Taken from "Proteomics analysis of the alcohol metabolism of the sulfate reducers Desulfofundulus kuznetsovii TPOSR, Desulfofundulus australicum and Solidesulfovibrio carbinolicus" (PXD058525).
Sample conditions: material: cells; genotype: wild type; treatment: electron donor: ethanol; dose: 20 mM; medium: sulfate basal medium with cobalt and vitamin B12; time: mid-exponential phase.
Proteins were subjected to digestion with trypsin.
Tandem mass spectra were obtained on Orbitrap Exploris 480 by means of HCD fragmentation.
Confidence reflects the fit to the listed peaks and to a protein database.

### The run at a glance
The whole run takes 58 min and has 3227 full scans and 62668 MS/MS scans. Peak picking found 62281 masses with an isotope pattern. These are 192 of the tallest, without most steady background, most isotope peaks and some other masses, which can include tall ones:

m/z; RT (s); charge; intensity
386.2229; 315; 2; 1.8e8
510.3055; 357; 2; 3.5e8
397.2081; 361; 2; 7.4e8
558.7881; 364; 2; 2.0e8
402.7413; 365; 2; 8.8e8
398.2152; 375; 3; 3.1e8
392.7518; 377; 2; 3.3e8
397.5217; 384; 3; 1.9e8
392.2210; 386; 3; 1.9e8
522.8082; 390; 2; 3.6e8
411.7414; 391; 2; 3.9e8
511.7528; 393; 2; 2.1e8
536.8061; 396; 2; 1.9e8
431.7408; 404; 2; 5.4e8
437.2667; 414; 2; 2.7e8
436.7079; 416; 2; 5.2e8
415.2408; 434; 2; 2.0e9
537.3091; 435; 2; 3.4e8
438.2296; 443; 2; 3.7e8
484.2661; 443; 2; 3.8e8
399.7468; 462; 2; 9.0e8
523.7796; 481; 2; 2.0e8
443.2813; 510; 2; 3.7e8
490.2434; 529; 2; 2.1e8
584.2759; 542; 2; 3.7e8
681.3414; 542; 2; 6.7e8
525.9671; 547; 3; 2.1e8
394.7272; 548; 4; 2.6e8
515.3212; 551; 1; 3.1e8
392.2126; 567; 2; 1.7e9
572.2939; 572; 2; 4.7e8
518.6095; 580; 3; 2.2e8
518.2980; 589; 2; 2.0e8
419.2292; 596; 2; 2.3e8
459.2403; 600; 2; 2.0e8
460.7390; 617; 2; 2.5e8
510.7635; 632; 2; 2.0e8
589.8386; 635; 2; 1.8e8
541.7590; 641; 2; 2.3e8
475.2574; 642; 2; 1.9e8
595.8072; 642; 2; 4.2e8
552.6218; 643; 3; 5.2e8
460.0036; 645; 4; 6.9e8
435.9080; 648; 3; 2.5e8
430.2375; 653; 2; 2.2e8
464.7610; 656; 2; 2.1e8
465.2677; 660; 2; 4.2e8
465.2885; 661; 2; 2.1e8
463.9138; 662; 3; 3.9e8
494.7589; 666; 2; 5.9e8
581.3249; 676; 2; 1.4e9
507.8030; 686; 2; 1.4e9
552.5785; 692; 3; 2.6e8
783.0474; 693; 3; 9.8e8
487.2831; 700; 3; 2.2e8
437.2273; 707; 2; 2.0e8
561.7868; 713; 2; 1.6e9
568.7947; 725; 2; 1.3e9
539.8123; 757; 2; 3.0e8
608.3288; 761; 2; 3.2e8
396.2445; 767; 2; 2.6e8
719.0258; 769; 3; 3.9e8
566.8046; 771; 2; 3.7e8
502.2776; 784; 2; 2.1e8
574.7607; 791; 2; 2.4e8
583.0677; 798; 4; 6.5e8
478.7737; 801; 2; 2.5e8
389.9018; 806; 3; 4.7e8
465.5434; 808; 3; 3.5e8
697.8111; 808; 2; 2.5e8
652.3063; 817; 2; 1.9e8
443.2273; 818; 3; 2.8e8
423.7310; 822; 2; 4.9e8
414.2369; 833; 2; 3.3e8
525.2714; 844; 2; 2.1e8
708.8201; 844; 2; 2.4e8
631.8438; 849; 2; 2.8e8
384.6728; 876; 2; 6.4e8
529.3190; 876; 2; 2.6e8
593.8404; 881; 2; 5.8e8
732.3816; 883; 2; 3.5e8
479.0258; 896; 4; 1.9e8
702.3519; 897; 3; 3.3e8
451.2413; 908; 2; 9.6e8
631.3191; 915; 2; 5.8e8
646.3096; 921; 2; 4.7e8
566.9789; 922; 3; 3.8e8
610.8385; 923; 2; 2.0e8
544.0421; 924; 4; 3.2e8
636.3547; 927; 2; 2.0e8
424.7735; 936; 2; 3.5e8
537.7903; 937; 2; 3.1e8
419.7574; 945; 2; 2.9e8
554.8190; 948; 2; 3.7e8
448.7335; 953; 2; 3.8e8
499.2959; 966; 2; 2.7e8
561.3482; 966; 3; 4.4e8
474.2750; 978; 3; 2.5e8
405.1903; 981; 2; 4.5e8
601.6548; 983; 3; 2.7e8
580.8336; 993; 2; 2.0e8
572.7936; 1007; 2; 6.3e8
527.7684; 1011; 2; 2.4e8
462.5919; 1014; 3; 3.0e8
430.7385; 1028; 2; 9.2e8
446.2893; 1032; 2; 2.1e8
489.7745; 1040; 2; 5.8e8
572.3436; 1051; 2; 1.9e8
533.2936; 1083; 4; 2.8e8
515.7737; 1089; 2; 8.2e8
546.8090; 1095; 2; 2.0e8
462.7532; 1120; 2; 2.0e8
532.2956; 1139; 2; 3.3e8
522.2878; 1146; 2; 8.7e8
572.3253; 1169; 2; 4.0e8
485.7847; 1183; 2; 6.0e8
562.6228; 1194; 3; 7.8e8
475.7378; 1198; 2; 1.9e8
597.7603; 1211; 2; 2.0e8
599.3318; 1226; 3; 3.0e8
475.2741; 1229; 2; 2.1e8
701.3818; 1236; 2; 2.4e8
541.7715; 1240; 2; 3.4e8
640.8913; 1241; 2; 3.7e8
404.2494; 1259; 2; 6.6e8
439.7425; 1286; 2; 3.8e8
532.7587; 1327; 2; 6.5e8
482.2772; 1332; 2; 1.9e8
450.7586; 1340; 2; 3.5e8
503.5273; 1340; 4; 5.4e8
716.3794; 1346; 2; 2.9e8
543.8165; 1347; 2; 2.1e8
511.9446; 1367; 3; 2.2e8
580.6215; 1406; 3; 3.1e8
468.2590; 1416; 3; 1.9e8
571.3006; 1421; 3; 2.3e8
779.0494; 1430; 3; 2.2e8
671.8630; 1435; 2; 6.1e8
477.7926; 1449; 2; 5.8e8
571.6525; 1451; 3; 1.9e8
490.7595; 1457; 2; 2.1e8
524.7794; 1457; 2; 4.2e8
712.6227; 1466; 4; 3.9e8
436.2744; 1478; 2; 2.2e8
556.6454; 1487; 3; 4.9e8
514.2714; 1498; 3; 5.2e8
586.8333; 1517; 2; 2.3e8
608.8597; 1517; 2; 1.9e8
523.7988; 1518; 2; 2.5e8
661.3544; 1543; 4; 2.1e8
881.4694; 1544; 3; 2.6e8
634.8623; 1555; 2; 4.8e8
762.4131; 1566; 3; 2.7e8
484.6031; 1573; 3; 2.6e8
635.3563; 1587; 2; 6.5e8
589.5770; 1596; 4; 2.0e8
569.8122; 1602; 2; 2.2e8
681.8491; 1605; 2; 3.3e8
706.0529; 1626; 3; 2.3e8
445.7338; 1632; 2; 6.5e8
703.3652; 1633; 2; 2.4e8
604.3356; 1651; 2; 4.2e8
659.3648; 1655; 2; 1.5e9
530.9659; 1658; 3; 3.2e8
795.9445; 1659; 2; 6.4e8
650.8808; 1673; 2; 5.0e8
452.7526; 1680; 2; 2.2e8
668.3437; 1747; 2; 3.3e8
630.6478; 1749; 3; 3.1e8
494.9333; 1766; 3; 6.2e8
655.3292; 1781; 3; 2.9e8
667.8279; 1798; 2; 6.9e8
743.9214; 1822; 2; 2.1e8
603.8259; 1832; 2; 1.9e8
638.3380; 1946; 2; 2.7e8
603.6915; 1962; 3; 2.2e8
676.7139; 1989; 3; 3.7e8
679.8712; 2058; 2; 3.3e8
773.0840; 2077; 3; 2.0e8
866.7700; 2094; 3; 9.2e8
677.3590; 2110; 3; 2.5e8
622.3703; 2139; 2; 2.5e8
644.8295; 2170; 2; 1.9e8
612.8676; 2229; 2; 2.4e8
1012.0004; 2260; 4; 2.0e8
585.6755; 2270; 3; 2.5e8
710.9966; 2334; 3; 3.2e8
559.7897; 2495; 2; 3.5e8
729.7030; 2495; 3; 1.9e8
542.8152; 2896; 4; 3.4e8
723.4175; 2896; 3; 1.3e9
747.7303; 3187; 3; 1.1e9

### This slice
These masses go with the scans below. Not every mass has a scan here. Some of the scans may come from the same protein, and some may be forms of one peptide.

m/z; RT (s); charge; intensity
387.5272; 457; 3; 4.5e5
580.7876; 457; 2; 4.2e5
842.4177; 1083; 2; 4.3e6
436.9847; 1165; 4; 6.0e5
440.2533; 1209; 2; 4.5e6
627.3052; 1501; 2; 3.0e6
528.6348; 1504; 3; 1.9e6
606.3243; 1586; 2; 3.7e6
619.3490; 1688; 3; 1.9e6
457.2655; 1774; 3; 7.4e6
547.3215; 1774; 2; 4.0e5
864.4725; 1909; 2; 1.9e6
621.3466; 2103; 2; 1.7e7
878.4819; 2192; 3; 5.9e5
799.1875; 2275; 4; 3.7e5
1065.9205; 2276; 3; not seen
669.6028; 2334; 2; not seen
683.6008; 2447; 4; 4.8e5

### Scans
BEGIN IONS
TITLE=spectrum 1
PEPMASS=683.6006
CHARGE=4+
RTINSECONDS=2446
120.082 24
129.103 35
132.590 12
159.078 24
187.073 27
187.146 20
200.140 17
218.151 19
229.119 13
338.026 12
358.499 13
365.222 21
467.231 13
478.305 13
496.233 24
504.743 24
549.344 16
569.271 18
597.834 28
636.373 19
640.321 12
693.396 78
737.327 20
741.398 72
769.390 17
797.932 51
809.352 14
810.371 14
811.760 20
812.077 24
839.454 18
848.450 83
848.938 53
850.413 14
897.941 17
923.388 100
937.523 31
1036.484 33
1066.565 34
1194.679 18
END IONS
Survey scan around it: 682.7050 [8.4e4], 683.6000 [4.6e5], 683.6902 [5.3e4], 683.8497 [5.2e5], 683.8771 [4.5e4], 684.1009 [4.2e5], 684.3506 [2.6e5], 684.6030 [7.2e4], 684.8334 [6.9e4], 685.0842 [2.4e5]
Proposed peptides: {"ADLGAHDENITLDTAKEMLGSALFAK": "99%"}
From: Phosphoribosylaminoimidazole-succinocarboxamide synthase (purC, A0A4P6HLR6, Solidesulfovibrio carbinolicus)
Explained peaks: 120.082 = F immonium | 129.103 = y1-H2O | 159.078 = a2 | 187.073 = b2 | 200.140 = y2-H2O | 218.151 = y2 | 229.119 = int(DL) | 365.222 = y3 | 478.305 = y4 | 549.344 = y5 | 569.271 = b11²⁺ | 597.834 = y11²⁺ | 636.373 = y6 | 693.396 = y7 | 741.398 = y14²⁺ | 797.932 = y15²⁺ | 809.352 = b8 | 839.454 = y16-H2O²⁺ | 848.450 = y16²⁺ | 897.941 = b17²⁺ | 923.388 = b9 | 937.523 = y9 | 1036.484 = b10 | 1066.565 = y10 | 1194.679 = y11

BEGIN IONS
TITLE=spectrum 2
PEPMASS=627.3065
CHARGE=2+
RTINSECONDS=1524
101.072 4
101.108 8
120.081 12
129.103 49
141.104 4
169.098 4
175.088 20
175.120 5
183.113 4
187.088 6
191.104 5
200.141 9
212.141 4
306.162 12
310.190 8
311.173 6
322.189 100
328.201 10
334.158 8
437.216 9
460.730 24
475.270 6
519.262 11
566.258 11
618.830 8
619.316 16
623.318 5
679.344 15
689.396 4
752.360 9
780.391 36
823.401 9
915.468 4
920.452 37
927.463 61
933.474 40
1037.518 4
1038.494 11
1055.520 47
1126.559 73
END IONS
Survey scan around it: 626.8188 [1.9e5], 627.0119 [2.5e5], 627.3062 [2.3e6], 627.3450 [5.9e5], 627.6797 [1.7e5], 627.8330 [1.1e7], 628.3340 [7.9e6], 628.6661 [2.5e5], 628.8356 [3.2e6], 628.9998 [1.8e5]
Proposed peptides: {"FWPAEGYQAGK": "90%"}
From: Phosphoribosylaminoimidazole-succinocarboxamide synthase (purC, A0A4P6HLR6, Solidesulfovibrio carbinolicus)
Explained peaks: 101.072 = Q immonium | 101.108 = K immonium | 120.081 = F immonium | 129.103 = y1-H2O | 306.162 = a2 | 334.158 = b2 | 460.730 = y9²⁺ | 623.318 = y6 | 752.360 = y7 | 823.401 = y8 | 920.452 = y9
Likely interfering peptide: KAQFTLEDFR (2+, m/z 627.83): 175.120 = y1 | 200.141 = b2 | 322.189 = y2 | 328.201 = b3 | 437.216 = y3 | 475.270 = b4 | 566.258 = y4 | 679.344 = y5 | 780.391 = y6 | 927.463 = y7 | 933.474 = b8 | 1055.520 = y8 | 1126.559 = y9

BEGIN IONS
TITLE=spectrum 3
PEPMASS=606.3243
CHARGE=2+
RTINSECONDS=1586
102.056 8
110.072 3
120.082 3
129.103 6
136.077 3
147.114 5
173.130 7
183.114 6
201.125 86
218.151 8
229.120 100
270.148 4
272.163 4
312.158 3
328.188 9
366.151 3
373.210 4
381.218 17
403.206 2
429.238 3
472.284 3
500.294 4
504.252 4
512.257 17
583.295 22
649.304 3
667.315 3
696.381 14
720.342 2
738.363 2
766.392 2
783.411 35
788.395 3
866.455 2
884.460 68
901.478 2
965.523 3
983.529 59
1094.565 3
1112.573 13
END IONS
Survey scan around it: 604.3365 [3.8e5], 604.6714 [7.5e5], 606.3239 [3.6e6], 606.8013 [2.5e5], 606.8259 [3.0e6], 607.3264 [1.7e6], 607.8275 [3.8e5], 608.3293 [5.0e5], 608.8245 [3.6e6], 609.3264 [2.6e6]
Proposed peptides: {"VEVTSLAMYAK": "99%"}
From: Phosphoribosylaminoimidazole-succinocarboxamide synthase (purC, A0A4P6HLR6, Solidesulfovibrio carbinolicus)
Explained peaks: 102.056 = E immonium | 129.103 = y1-H2O | 136.077 = Y immonium | 147.114 = y1 | 201.125 = a2 | 218.151 = y2 | 229.120 = b2 | 272.163 = int(SLA) | 328.188 = b3 | 366.151 = int(AMY) | 373.210 = int(TSLA) | 381.218 = y3 | 403.206 = int(SLAM) | 429.238 = b4 | 512.257 = y4 | 583.295 = y5 | 696.381 = y6 | 766.392 = y7-NH3 | 783.411 = y7 | 866.455 = y8-H2O | 884.460 = y8 | 965.523 = y9-H2O | 983.529 = y9 | 1094.565 = y10-H2O | 1112.573 = y10

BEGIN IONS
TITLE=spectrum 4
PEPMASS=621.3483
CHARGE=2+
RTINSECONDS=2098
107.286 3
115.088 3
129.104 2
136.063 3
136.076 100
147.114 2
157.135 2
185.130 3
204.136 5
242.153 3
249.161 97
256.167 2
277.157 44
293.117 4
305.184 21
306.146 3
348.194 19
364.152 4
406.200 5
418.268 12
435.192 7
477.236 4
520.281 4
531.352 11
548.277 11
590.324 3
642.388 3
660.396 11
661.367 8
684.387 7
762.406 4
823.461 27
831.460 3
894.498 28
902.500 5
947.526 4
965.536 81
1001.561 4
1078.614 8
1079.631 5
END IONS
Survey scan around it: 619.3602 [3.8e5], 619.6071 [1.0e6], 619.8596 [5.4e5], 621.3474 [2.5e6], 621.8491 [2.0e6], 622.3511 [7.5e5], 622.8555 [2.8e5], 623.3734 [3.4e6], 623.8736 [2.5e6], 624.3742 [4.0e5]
Proposed peptides: {"YLAAYELLTGK": "99%"}
From: Phosphoribosylaminoimidazole-succinocarboxamide synthase (purC, A0A4P6HLR6, Solidesulfovibrio carbinolicus)
Explained peaks: 129.104 = y1-H2O | 136.076 = Y immonium | 147.114 = y1 | 157.135 = int(LA-CO) | 185.130 = int(LA) | 204.136 = y2 | 249.161 = a2 | 256.167 = int(LAA) | 277.157 = b2 | 293.117 = int(YE) | 305.184 = y3 | 306.146 = int(AAY) | 348.194 = b3 | 364.152 = int(AYE) | 406.200 = int(YEL) | 418.268 = y4 | 435.192 = int(AAYE) | 477.236 = int(AYEL) | 531.352 = y5 | 642.388 = y6-H2O | 660.396 = y6 | 823.461 = y7 | 894.498 = y8 | 947.526 = y9-H2O | 965.536 = y9 | 1078.614 = y10
Likely interfering peptide: LQVAFPMPALR (2+, m/z 621.86): 242.153 = b2 | 684.387 = y6 | 831.460 = y7 | 902.500 = y8 | 1001.561 = y9

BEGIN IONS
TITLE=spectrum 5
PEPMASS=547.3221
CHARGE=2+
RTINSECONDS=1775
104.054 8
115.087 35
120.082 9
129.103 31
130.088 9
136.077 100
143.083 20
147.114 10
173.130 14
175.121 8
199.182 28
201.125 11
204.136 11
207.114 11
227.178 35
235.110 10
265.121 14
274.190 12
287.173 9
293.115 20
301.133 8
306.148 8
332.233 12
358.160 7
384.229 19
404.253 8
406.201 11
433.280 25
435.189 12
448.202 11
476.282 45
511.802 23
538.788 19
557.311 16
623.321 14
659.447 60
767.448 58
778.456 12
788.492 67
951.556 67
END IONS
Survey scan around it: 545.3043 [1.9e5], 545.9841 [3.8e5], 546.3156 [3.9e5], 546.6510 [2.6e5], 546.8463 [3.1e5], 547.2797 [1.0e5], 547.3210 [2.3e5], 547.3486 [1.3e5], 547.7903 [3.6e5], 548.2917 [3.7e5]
Proposed peptides: {"AAYELLTGKK": "99%"}
From: Phosphoribosylaminoimidazole-succinocarboxamide synthase (purC, A0A4P6HLR6, Solidesulfovibrio carbinolicus)
Explained peaks: 115.087 = a2 | 129.103 = y1-H2O | 130.088 = y1-NH3 | 136.077 = Y immonium | 143.083 = b2 | 147.114 = y1 | 199.182 = int(LL-CO) | 207.114 = int(AY-CO) | 227.178 = int(LL) | 235.110 = int(AY) | 265.121 = int(YE-CO) | 287.173 = int(TGK) | 293.115 = int(YE) | 306.148 = b3 | 332.233 = y3 | 406.201 = int(YEL) | 433.280 = y4 | 435.189 = b4 | 476.282 = y8²⁺ | 511.802 = y9²⁺ | 659.447 = y6 | 788.492 = y7 | 951.556 = y8

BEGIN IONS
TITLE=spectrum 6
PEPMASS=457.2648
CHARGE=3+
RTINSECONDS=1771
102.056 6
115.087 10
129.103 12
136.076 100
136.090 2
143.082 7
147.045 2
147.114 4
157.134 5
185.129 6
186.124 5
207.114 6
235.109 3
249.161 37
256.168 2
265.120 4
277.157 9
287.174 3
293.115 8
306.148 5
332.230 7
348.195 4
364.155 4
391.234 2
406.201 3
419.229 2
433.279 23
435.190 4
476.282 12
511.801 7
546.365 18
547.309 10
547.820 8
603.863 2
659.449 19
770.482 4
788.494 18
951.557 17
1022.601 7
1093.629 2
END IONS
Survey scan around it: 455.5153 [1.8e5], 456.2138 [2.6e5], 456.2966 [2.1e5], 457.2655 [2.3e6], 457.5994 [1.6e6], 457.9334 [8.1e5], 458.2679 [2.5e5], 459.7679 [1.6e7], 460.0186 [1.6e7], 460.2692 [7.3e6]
Relative to scan 4, the neutral mass is about 128.09 Da heavier. Shared peaks include scan 4's b2, b3 and y1. Shifted by that mass: that scan's y2 to 332.230 (y3 here), y3 to 433.279 (y4 here), y4 to 546.365 (y5 here), y5 to 659.449 (y6 here), y6 to 788.494 (y7 here).
Proposed peptides: {"YLAAYELLTGKK": "99%"}
From: Phosphoribosylaminoimidazole-succinocarboxamide synthase (purC, A0A4P6HLR6, Solidesulfovibrio carbinolicus)
Explained peaks: 102.056 = E immonium | 115.087 = int(AA-CO) | 129.103 = y1-H2O | 136.076 = Y immonium | 143.082 = int(AA) | 147.114 = y1 | 157.134 = int(LA-CO) | 185.129 = int(LA) | 186.124 = int(GK) | 207.114 = int(AY-CO) | 235.109 = int(AY) | 249.161 = a2 | 256.168 = int(LAA) | 265.120 = int(YE-CO) | 277.157 = b2 | 287.174 = int(TGK) | 293.115 = int(YE) | 306.148 = int(AAY) | 332.230 = y3 | 348.195 = b3 | 364.155 = int(AYE) | 391.234 = a4 | 406.201 = int(YEL) | 419.229 = b4 | 433.279 = y4 | 435.190 = int(AAYE) | 476.282 = y8²⁺ | 511.801 = y9²⁺ | 546.365 = y5 | 603.863 = y11²⁺ | 659.449 = y6 | 770.482 = y7-H2O | 788.494 = y7 | 951.557 = y8 | 1022.601 = y9 | 1093.629 = y10

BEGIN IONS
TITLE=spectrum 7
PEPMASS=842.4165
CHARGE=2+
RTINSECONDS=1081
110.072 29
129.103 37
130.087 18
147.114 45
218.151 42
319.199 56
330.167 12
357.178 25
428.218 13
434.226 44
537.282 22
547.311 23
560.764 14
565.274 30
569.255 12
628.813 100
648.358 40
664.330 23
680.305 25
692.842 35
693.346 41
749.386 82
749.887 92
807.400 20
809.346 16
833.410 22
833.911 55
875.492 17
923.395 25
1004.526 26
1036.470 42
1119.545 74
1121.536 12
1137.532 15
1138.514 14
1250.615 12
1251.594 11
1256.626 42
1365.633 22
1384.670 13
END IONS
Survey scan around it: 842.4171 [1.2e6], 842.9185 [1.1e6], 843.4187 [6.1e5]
Compared with scan 1, the neutral mass is about 1047.55 Da lighter. Recurring here: scan 1's b8, b9, b10 and y2.
Proposed peptides: {"ADLGAHDENITLDTAK": "99%"}
From: Phosphoribosylaminoimidazole-succinocarboxamide synthase (purC, A0A4P6HLR6, Solidesulfovibrio carbinolicus)
Explained peaks: 110.072 = H immonium | 129.103 = y1-H2O | 130.087 = y1-NH3 | 147.114 = y1 | 218.151 = y2 | 319.199 = y3 | 330.167 = int(TLD) | 357.178 = b4 | 428.218 = b5 | 434.226 = y4 | 537.282 = a6 | 547.311 = y5 | 565.274 = b6 | 569.255 = b11²⁺ | 628.813 = y11²⁺ | 648.358 = y6 | 664.330 = y12²⁺ | 680.305 = b7 | 692.842 = y13²⁺ | 693.346 = y13²⁺+i | 749.386 = y14²⁺ | 749.887 = y14²⁺+i | 809.346 = b8 | 833.410 = prec-H2O²⁺ | 833.911 = prec-NH3²⁺ | 875.492 = y8 | 923.395 = b9 | 1004.526 = y9 | 1036.470 = b10 | 1119.545 = y10 | 1137.532 = b11 | 1250.615 = b12 | 1256.626 = y11 | 1365.633 = b13 | 1384.670 = y13

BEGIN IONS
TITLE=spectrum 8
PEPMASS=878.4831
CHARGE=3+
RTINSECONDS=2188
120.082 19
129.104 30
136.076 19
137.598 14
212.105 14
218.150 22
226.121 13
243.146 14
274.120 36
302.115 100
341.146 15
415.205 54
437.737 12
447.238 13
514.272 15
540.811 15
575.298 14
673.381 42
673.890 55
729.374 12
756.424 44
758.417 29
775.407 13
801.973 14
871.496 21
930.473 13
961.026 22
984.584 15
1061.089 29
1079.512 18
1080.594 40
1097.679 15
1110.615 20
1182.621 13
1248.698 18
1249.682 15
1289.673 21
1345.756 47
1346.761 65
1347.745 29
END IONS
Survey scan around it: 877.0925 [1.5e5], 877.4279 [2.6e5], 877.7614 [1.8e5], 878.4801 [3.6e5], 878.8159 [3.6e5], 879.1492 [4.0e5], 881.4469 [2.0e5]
Proposed peptides: {"DWLVSIGFNKQPPAPNLPQDVVAK": "90%"}
From: Phosphoribosylaminoimidazole-succinocarboxamide synthase (purC, A0A4P6HLR6, Solidesulfovibrio carbinolicus)
Explained peaks: 120.082 = F immonium | 129.104 = y1-H2O | 212.105 = int(PN) | 218.150 = y2 | 226.121 = int(QP) | 243.146 = int(NK) | 274.120 = a2 | 302.115 = b2 | 341.146 = int(PQD) | 415.205 = b3 | 447.238 = int(GFNK) | 514.272 = b4 | 540.811 = y10²⁺ | 673.381 = y13²⁺ | 756.424 = y7 | 1080.594 = y10 | 1248.698 = y12 | 1345.756 = y13 | 1346.761 = y13+i

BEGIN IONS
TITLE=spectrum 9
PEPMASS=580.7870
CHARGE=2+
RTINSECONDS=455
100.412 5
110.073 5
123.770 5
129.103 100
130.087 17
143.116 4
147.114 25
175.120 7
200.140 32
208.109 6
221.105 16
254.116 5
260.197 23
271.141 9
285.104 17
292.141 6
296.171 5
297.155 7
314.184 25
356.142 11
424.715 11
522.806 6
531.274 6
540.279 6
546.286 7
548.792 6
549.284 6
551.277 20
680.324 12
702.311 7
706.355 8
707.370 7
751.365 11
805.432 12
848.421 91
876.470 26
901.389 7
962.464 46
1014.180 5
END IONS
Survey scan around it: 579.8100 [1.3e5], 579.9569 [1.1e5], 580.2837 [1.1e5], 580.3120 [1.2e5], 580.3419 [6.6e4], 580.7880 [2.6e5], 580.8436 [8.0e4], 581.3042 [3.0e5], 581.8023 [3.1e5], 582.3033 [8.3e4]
Proposed peptides: {"M[+15.9949]HAVTETDIK": "99%"}
From: Phosphoribosylaminoimidazole-succinocarboxamide synthase (purC, A0A4P6HLR6, Solidesulfovibrio carbinolicus)
Explained peaks: 110.073 = H immonium | 129.103 = y1-H2O | 130.087 = y1-NH3 | 147.114 = y1 | 221.105 = b2-CH4SO | 260.197 = y2 | 285.104 = b2 | 292.141 = b3-CH4SO | 356.142 = b3 | 548.792 = prec-CH4SO²⁺ | 706.355 = y6 | 805.432 = y7 | 876.470 = y8 | 901.389 = b8

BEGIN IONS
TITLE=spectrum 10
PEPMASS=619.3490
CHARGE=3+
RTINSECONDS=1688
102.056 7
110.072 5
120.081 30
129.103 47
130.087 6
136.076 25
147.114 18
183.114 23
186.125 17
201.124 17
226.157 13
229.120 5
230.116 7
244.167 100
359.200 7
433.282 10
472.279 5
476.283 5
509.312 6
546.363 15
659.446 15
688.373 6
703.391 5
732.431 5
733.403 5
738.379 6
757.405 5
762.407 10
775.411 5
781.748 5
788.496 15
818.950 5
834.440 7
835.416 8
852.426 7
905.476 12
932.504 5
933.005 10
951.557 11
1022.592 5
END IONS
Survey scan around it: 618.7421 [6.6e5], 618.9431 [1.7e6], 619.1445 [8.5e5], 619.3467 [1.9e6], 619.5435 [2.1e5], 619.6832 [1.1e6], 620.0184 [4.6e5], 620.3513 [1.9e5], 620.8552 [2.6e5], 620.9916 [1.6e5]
Relative to scan 6, the neutral mass is about 486.25 Da heavier. The peaks in common include scan 6's y1, y4, y5, y6, y7, y8, y8²⁺ and y9. Shifted by that mass: that scan's b3 to 834.440 (b7 here), b4 to 905.476 (b8 here).
Proposed peptides: {"TQEKYLAAYELLTGKK": "99%"}
From: Phosphoribosylaminoimidazole-succinocarboxamide synthase (purC, A0A4P6HLR6, Solidesulfovibrio carbinolicus)
Explained peaks: 102.056 = E immonium | 129.103 = y1-H2O | 130.087 = y1-NH3 | 136.076 = Y immonium | 147.114 = y1 | 230.116 = b2 | 433.282 = y4 | 476.283 = y8²⁺ | 546.363 = y5 | 659.446 = y6 | 788.496 = y7 | 834.440 = b7 | 905.476 = b8 | 951.557 = y8 | 1022.592 = y9

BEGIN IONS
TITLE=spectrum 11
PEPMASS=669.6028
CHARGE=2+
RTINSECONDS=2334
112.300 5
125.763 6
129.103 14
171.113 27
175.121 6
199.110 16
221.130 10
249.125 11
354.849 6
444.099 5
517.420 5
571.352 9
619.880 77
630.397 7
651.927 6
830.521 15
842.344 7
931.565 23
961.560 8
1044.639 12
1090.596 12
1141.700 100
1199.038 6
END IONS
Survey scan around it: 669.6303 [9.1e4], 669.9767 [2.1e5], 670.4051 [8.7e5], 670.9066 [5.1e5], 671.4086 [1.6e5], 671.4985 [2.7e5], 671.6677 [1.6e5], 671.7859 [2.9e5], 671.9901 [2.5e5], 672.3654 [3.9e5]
Proposed peptides: unknown

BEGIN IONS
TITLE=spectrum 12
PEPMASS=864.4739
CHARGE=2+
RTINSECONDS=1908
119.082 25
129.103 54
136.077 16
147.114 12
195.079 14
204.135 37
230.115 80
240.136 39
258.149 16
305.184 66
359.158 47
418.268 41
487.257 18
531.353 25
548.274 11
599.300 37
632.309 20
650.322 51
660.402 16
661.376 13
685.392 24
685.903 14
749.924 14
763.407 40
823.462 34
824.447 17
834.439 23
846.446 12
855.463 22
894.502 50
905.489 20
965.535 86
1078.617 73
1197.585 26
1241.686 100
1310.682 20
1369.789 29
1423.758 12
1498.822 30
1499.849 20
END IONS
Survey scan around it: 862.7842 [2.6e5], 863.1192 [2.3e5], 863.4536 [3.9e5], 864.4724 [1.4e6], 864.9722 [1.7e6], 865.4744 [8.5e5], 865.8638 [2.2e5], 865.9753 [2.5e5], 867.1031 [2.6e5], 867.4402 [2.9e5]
Compared with scan 10, the neutral mass is about 128.09 Da lighter. Shared peaks include that scan's b2, b7, b8 and y1. Shifted by that mass: that scan's y4 to 305.184 (y3 here), y5 to 418.268 (y4 here), y6 to 531.353 (y5 here), y7 to 660.402 (y6 here), y8 to 823.462 (y7 here).
Proposed peptides: {"TQEKYLAAYELLTGK": "99%"}
From: Phosphoribosylaminoimidazole-succinocarboxamide synthase (purC, A0A4P6HLR6, Solidesulfovibrio carbinolicus)
Explained peaks: 129.103 = y1-H2O | 136.077 = Y immonium | 147.114 = y1 | 204.135 = y2 | 230.115 = b2 | 240.136 = int(EK-H2O) | 258.149 = int(EK) | 305.184 = y3 | 359.158 = b3 | 418.268 = y4 | 487.257 = b4 | 531.353 = y5 | 599.300 = b10²⁺ | 632.309 = b5-H2O | 650.322 = b5 | 660.402 = y6 | 685.392 = y12²⁺ | 749.924 = y13²⁺ | 763.407 = b6 | 823.462 = y7 | 834.439 = b7 | 855.463 = prec-H2O²⁺ | 894.502 = y8 | 905.489 = b8 | 965.535 = y9 | 1078.617 = y10 | 1197.585 = b10 | 1241.686 = y11 | 1310.682 = b11 | 1369.789 = y12 | 1423.758 = b12 | 1498.822 = y13

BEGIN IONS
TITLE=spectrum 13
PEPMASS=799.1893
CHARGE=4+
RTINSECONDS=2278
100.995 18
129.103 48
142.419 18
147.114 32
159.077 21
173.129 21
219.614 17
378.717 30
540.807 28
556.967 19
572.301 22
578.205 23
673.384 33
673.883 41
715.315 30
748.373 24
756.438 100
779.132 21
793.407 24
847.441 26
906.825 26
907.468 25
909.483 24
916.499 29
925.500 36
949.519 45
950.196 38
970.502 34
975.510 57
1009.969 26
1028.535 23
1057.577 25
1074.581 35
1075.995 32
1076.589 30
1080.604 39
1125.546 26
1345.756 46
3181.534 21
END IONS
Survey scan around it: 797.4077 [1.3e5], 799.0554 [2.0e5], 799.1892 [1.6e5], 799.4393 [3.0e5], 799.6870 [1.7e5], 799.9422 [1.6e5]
Compared with scan 8, this peptide measures about 560.30 Da heavier. Shared peaks include that scan's y7, y10, y10²⁺, y13 and y13²⁺. Moved by the same mass: that scan's b3 to 975.510 (b7 here), b4 to 1074.581 (b8 here).
Proposed peptides: {"QYLRDWLVSIGFNKQPPAPNLPQDVVAK": "60%", "none of these": "40%"}
From: Phosphoribosylaminoimidazole-succinocarboxamide synthase (purC, A0A4P6HLR6, Solidesulfovibrio carbinolicus), if the peptide is right
Explained peaks: 129.103 = y1-H2O | 147.114 = y1 | 378.717 = y7²⁺ | 540.807 = y10²⁺ | 572.301 = b9-H2O²⁺ | 673.384 = y13²⁺ | 673.883 = y13²⁺+i | 756.438 = y7 | 916.499 = b15-NH3²⁺ | 975.510 = b7 | 1057.577 = b18²⁺ | 1074.581 = b8 | 1080.604 = y10 | 1345.756 = y13

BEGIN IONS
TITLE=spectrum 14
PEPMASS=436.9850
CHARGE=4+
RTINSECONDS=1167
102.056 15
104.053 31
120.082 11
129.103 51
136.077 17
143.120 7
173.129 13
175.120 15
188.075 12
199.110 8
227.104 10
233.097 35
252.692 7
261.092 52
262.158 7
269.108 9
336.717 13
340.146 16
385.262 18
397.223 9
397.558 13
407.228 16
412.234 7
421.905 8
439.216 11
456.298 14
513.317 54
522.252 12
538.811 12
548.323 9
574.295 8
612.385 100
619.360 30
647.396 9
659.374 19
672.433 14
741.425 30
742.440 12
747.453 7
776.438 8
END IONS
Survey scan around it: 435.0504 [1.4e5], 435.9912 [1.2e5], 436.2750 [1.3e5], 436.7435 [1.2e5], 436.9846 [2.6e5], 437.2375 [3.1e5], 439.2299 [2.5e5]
Proposed peptides: {"MHAVTETDIKAYPLR": "99%"}
From: Phosphoribosylaminoimidazole-succinocarboxamide synthase (purC, A0A4P6HLR6, Solidesulfovibrio carbinolicus)
Explained peaks: 102.056 = E immonium | 104.053 = M immonium | 136.077 = Y immonium | 175.120 = y1 | 269.108 = b2 | 340.146 = b3 | 385.262 = y3 | 439.216 = b4 | 522.252 = b5-H2O | 538.811 = y9²⁺ | 548.323 = y4 | 619.360 = y5 | 747.453 = y6

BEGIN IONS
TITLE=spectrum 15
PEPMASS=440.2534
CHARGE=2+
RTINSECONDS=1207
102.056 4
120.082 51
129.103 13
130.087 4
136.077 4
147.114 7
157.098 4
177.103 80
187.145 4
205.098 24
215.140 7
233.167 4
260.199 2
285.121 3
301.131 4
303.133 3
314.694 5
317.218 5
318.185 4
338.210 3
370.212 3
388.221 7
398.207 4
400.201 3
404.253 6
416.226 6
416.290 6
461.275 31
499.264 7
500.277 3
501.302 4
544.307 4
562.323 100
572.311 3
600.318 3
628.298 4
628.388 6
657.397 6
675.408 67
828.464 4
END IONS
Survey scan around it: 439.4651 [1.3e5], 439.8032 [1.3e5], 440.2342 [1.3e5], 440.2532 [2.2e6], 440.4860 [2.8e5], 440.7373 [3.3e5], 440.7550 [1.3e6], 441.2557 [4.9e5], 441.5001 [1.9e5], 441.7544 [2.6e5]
Proposed peptides: {"GFITGSGLK": "99%"}
From: Phosphoribosylaminoimidazole-succinocarboxamide synthase (purC, A0A4P6HLR6, Solidesulfovibrio carbinolicus)
Explained peaks: 120.082 = F immonium | 129.103 = y1-H2O | 130.087 = y1-NH3 | 147.114 = y1 | 177.103 = a2 | 187.145 = int(IT-CO) | 205.098 = b2 | 215.140 = int(IT) | 260.199 = y2 | 303.133 = int(TGSG) | 317.218 = y3 | 318.185 = b3 | 338.210 = y7²⁺ | 404.253 = y4 | 461.275 = y5 | 544.307 = y6-H2O | 562.323 = y6 | 657.397 = y7-H2O | 675.408 = y7

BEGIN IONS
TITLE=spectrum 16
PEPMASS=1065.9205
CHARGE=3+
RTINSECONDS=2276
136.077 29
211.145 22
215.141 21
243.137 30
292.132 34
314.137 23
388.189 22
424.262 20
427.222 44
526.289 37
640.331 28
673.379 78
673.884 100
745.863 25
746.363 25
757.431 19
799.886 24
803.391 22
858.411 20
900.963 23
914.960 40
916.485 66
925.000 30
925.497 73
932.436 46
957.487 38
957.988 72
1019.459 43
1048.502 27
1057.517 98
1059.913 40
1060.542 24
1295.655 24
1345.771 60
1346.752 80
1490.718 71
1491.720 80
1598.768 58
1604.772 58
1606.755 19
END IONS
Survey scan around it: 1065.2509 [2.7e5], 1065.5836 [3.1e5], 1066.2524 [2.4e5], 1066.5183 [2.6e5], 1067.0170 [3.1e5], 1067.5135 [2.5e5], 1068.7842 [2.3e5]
Proposed peptides: not identified

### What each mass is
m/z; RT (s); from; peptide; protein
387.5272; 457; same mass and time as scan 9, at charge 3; M[+15.9949]HAVTETDIK; purC
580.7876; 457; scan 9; M[+15.9949]HAVTETDIK; purC
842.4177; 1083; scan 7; ADLGAHDENITLDTAK; purC
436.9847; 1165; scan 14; MHAVTETDIKAYPLR; purC
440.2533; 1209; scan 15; GFITGSGLK; purC
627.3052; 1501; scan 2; FWPAEGYQAGK; purC
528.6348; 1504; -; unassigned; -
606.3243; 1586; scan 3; VEVTSLAMYAK; purC
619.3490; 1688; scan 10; TQEKYLAAYELLTGKK; purC
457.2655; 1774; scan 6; YLAAYELLTGKK; purC
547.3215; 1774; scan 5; AAYELLTGKK; purC
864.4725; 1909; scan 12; TQEKYLAAYELLTGK; purC
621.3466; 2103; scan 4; YLAAYELLTGK; purC
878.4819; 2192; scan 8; DWLVSIGFNKQPPAPNLPQDVVAK; purC
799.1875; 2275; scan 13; QYLRDWLVSIGFNKQPPAPNLPQDVVAK (uncertain); purC, if the peptide is right
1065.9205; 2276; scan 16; unassigned; -
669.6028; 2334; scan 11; unassigned; -
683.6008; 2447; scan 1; ADLGAHDENITLDTAKEMLGSALFAK; purC

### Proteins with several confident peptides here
- Scans 1, 2, 3, 4, 5, 6, 7, 8, 9, 10, 12, 14 and 15: 13 peptides of Phosphoribosylaminoimidazole-succinocarboxamide synthase (purC, A0A4P6HLR6, Solidesulfovibrio carbinolicus). These scans cover residues 1-15, 116-124, 158-194, 234-244 and 256-295 of its 297 residues. Scan 13 may belong here too.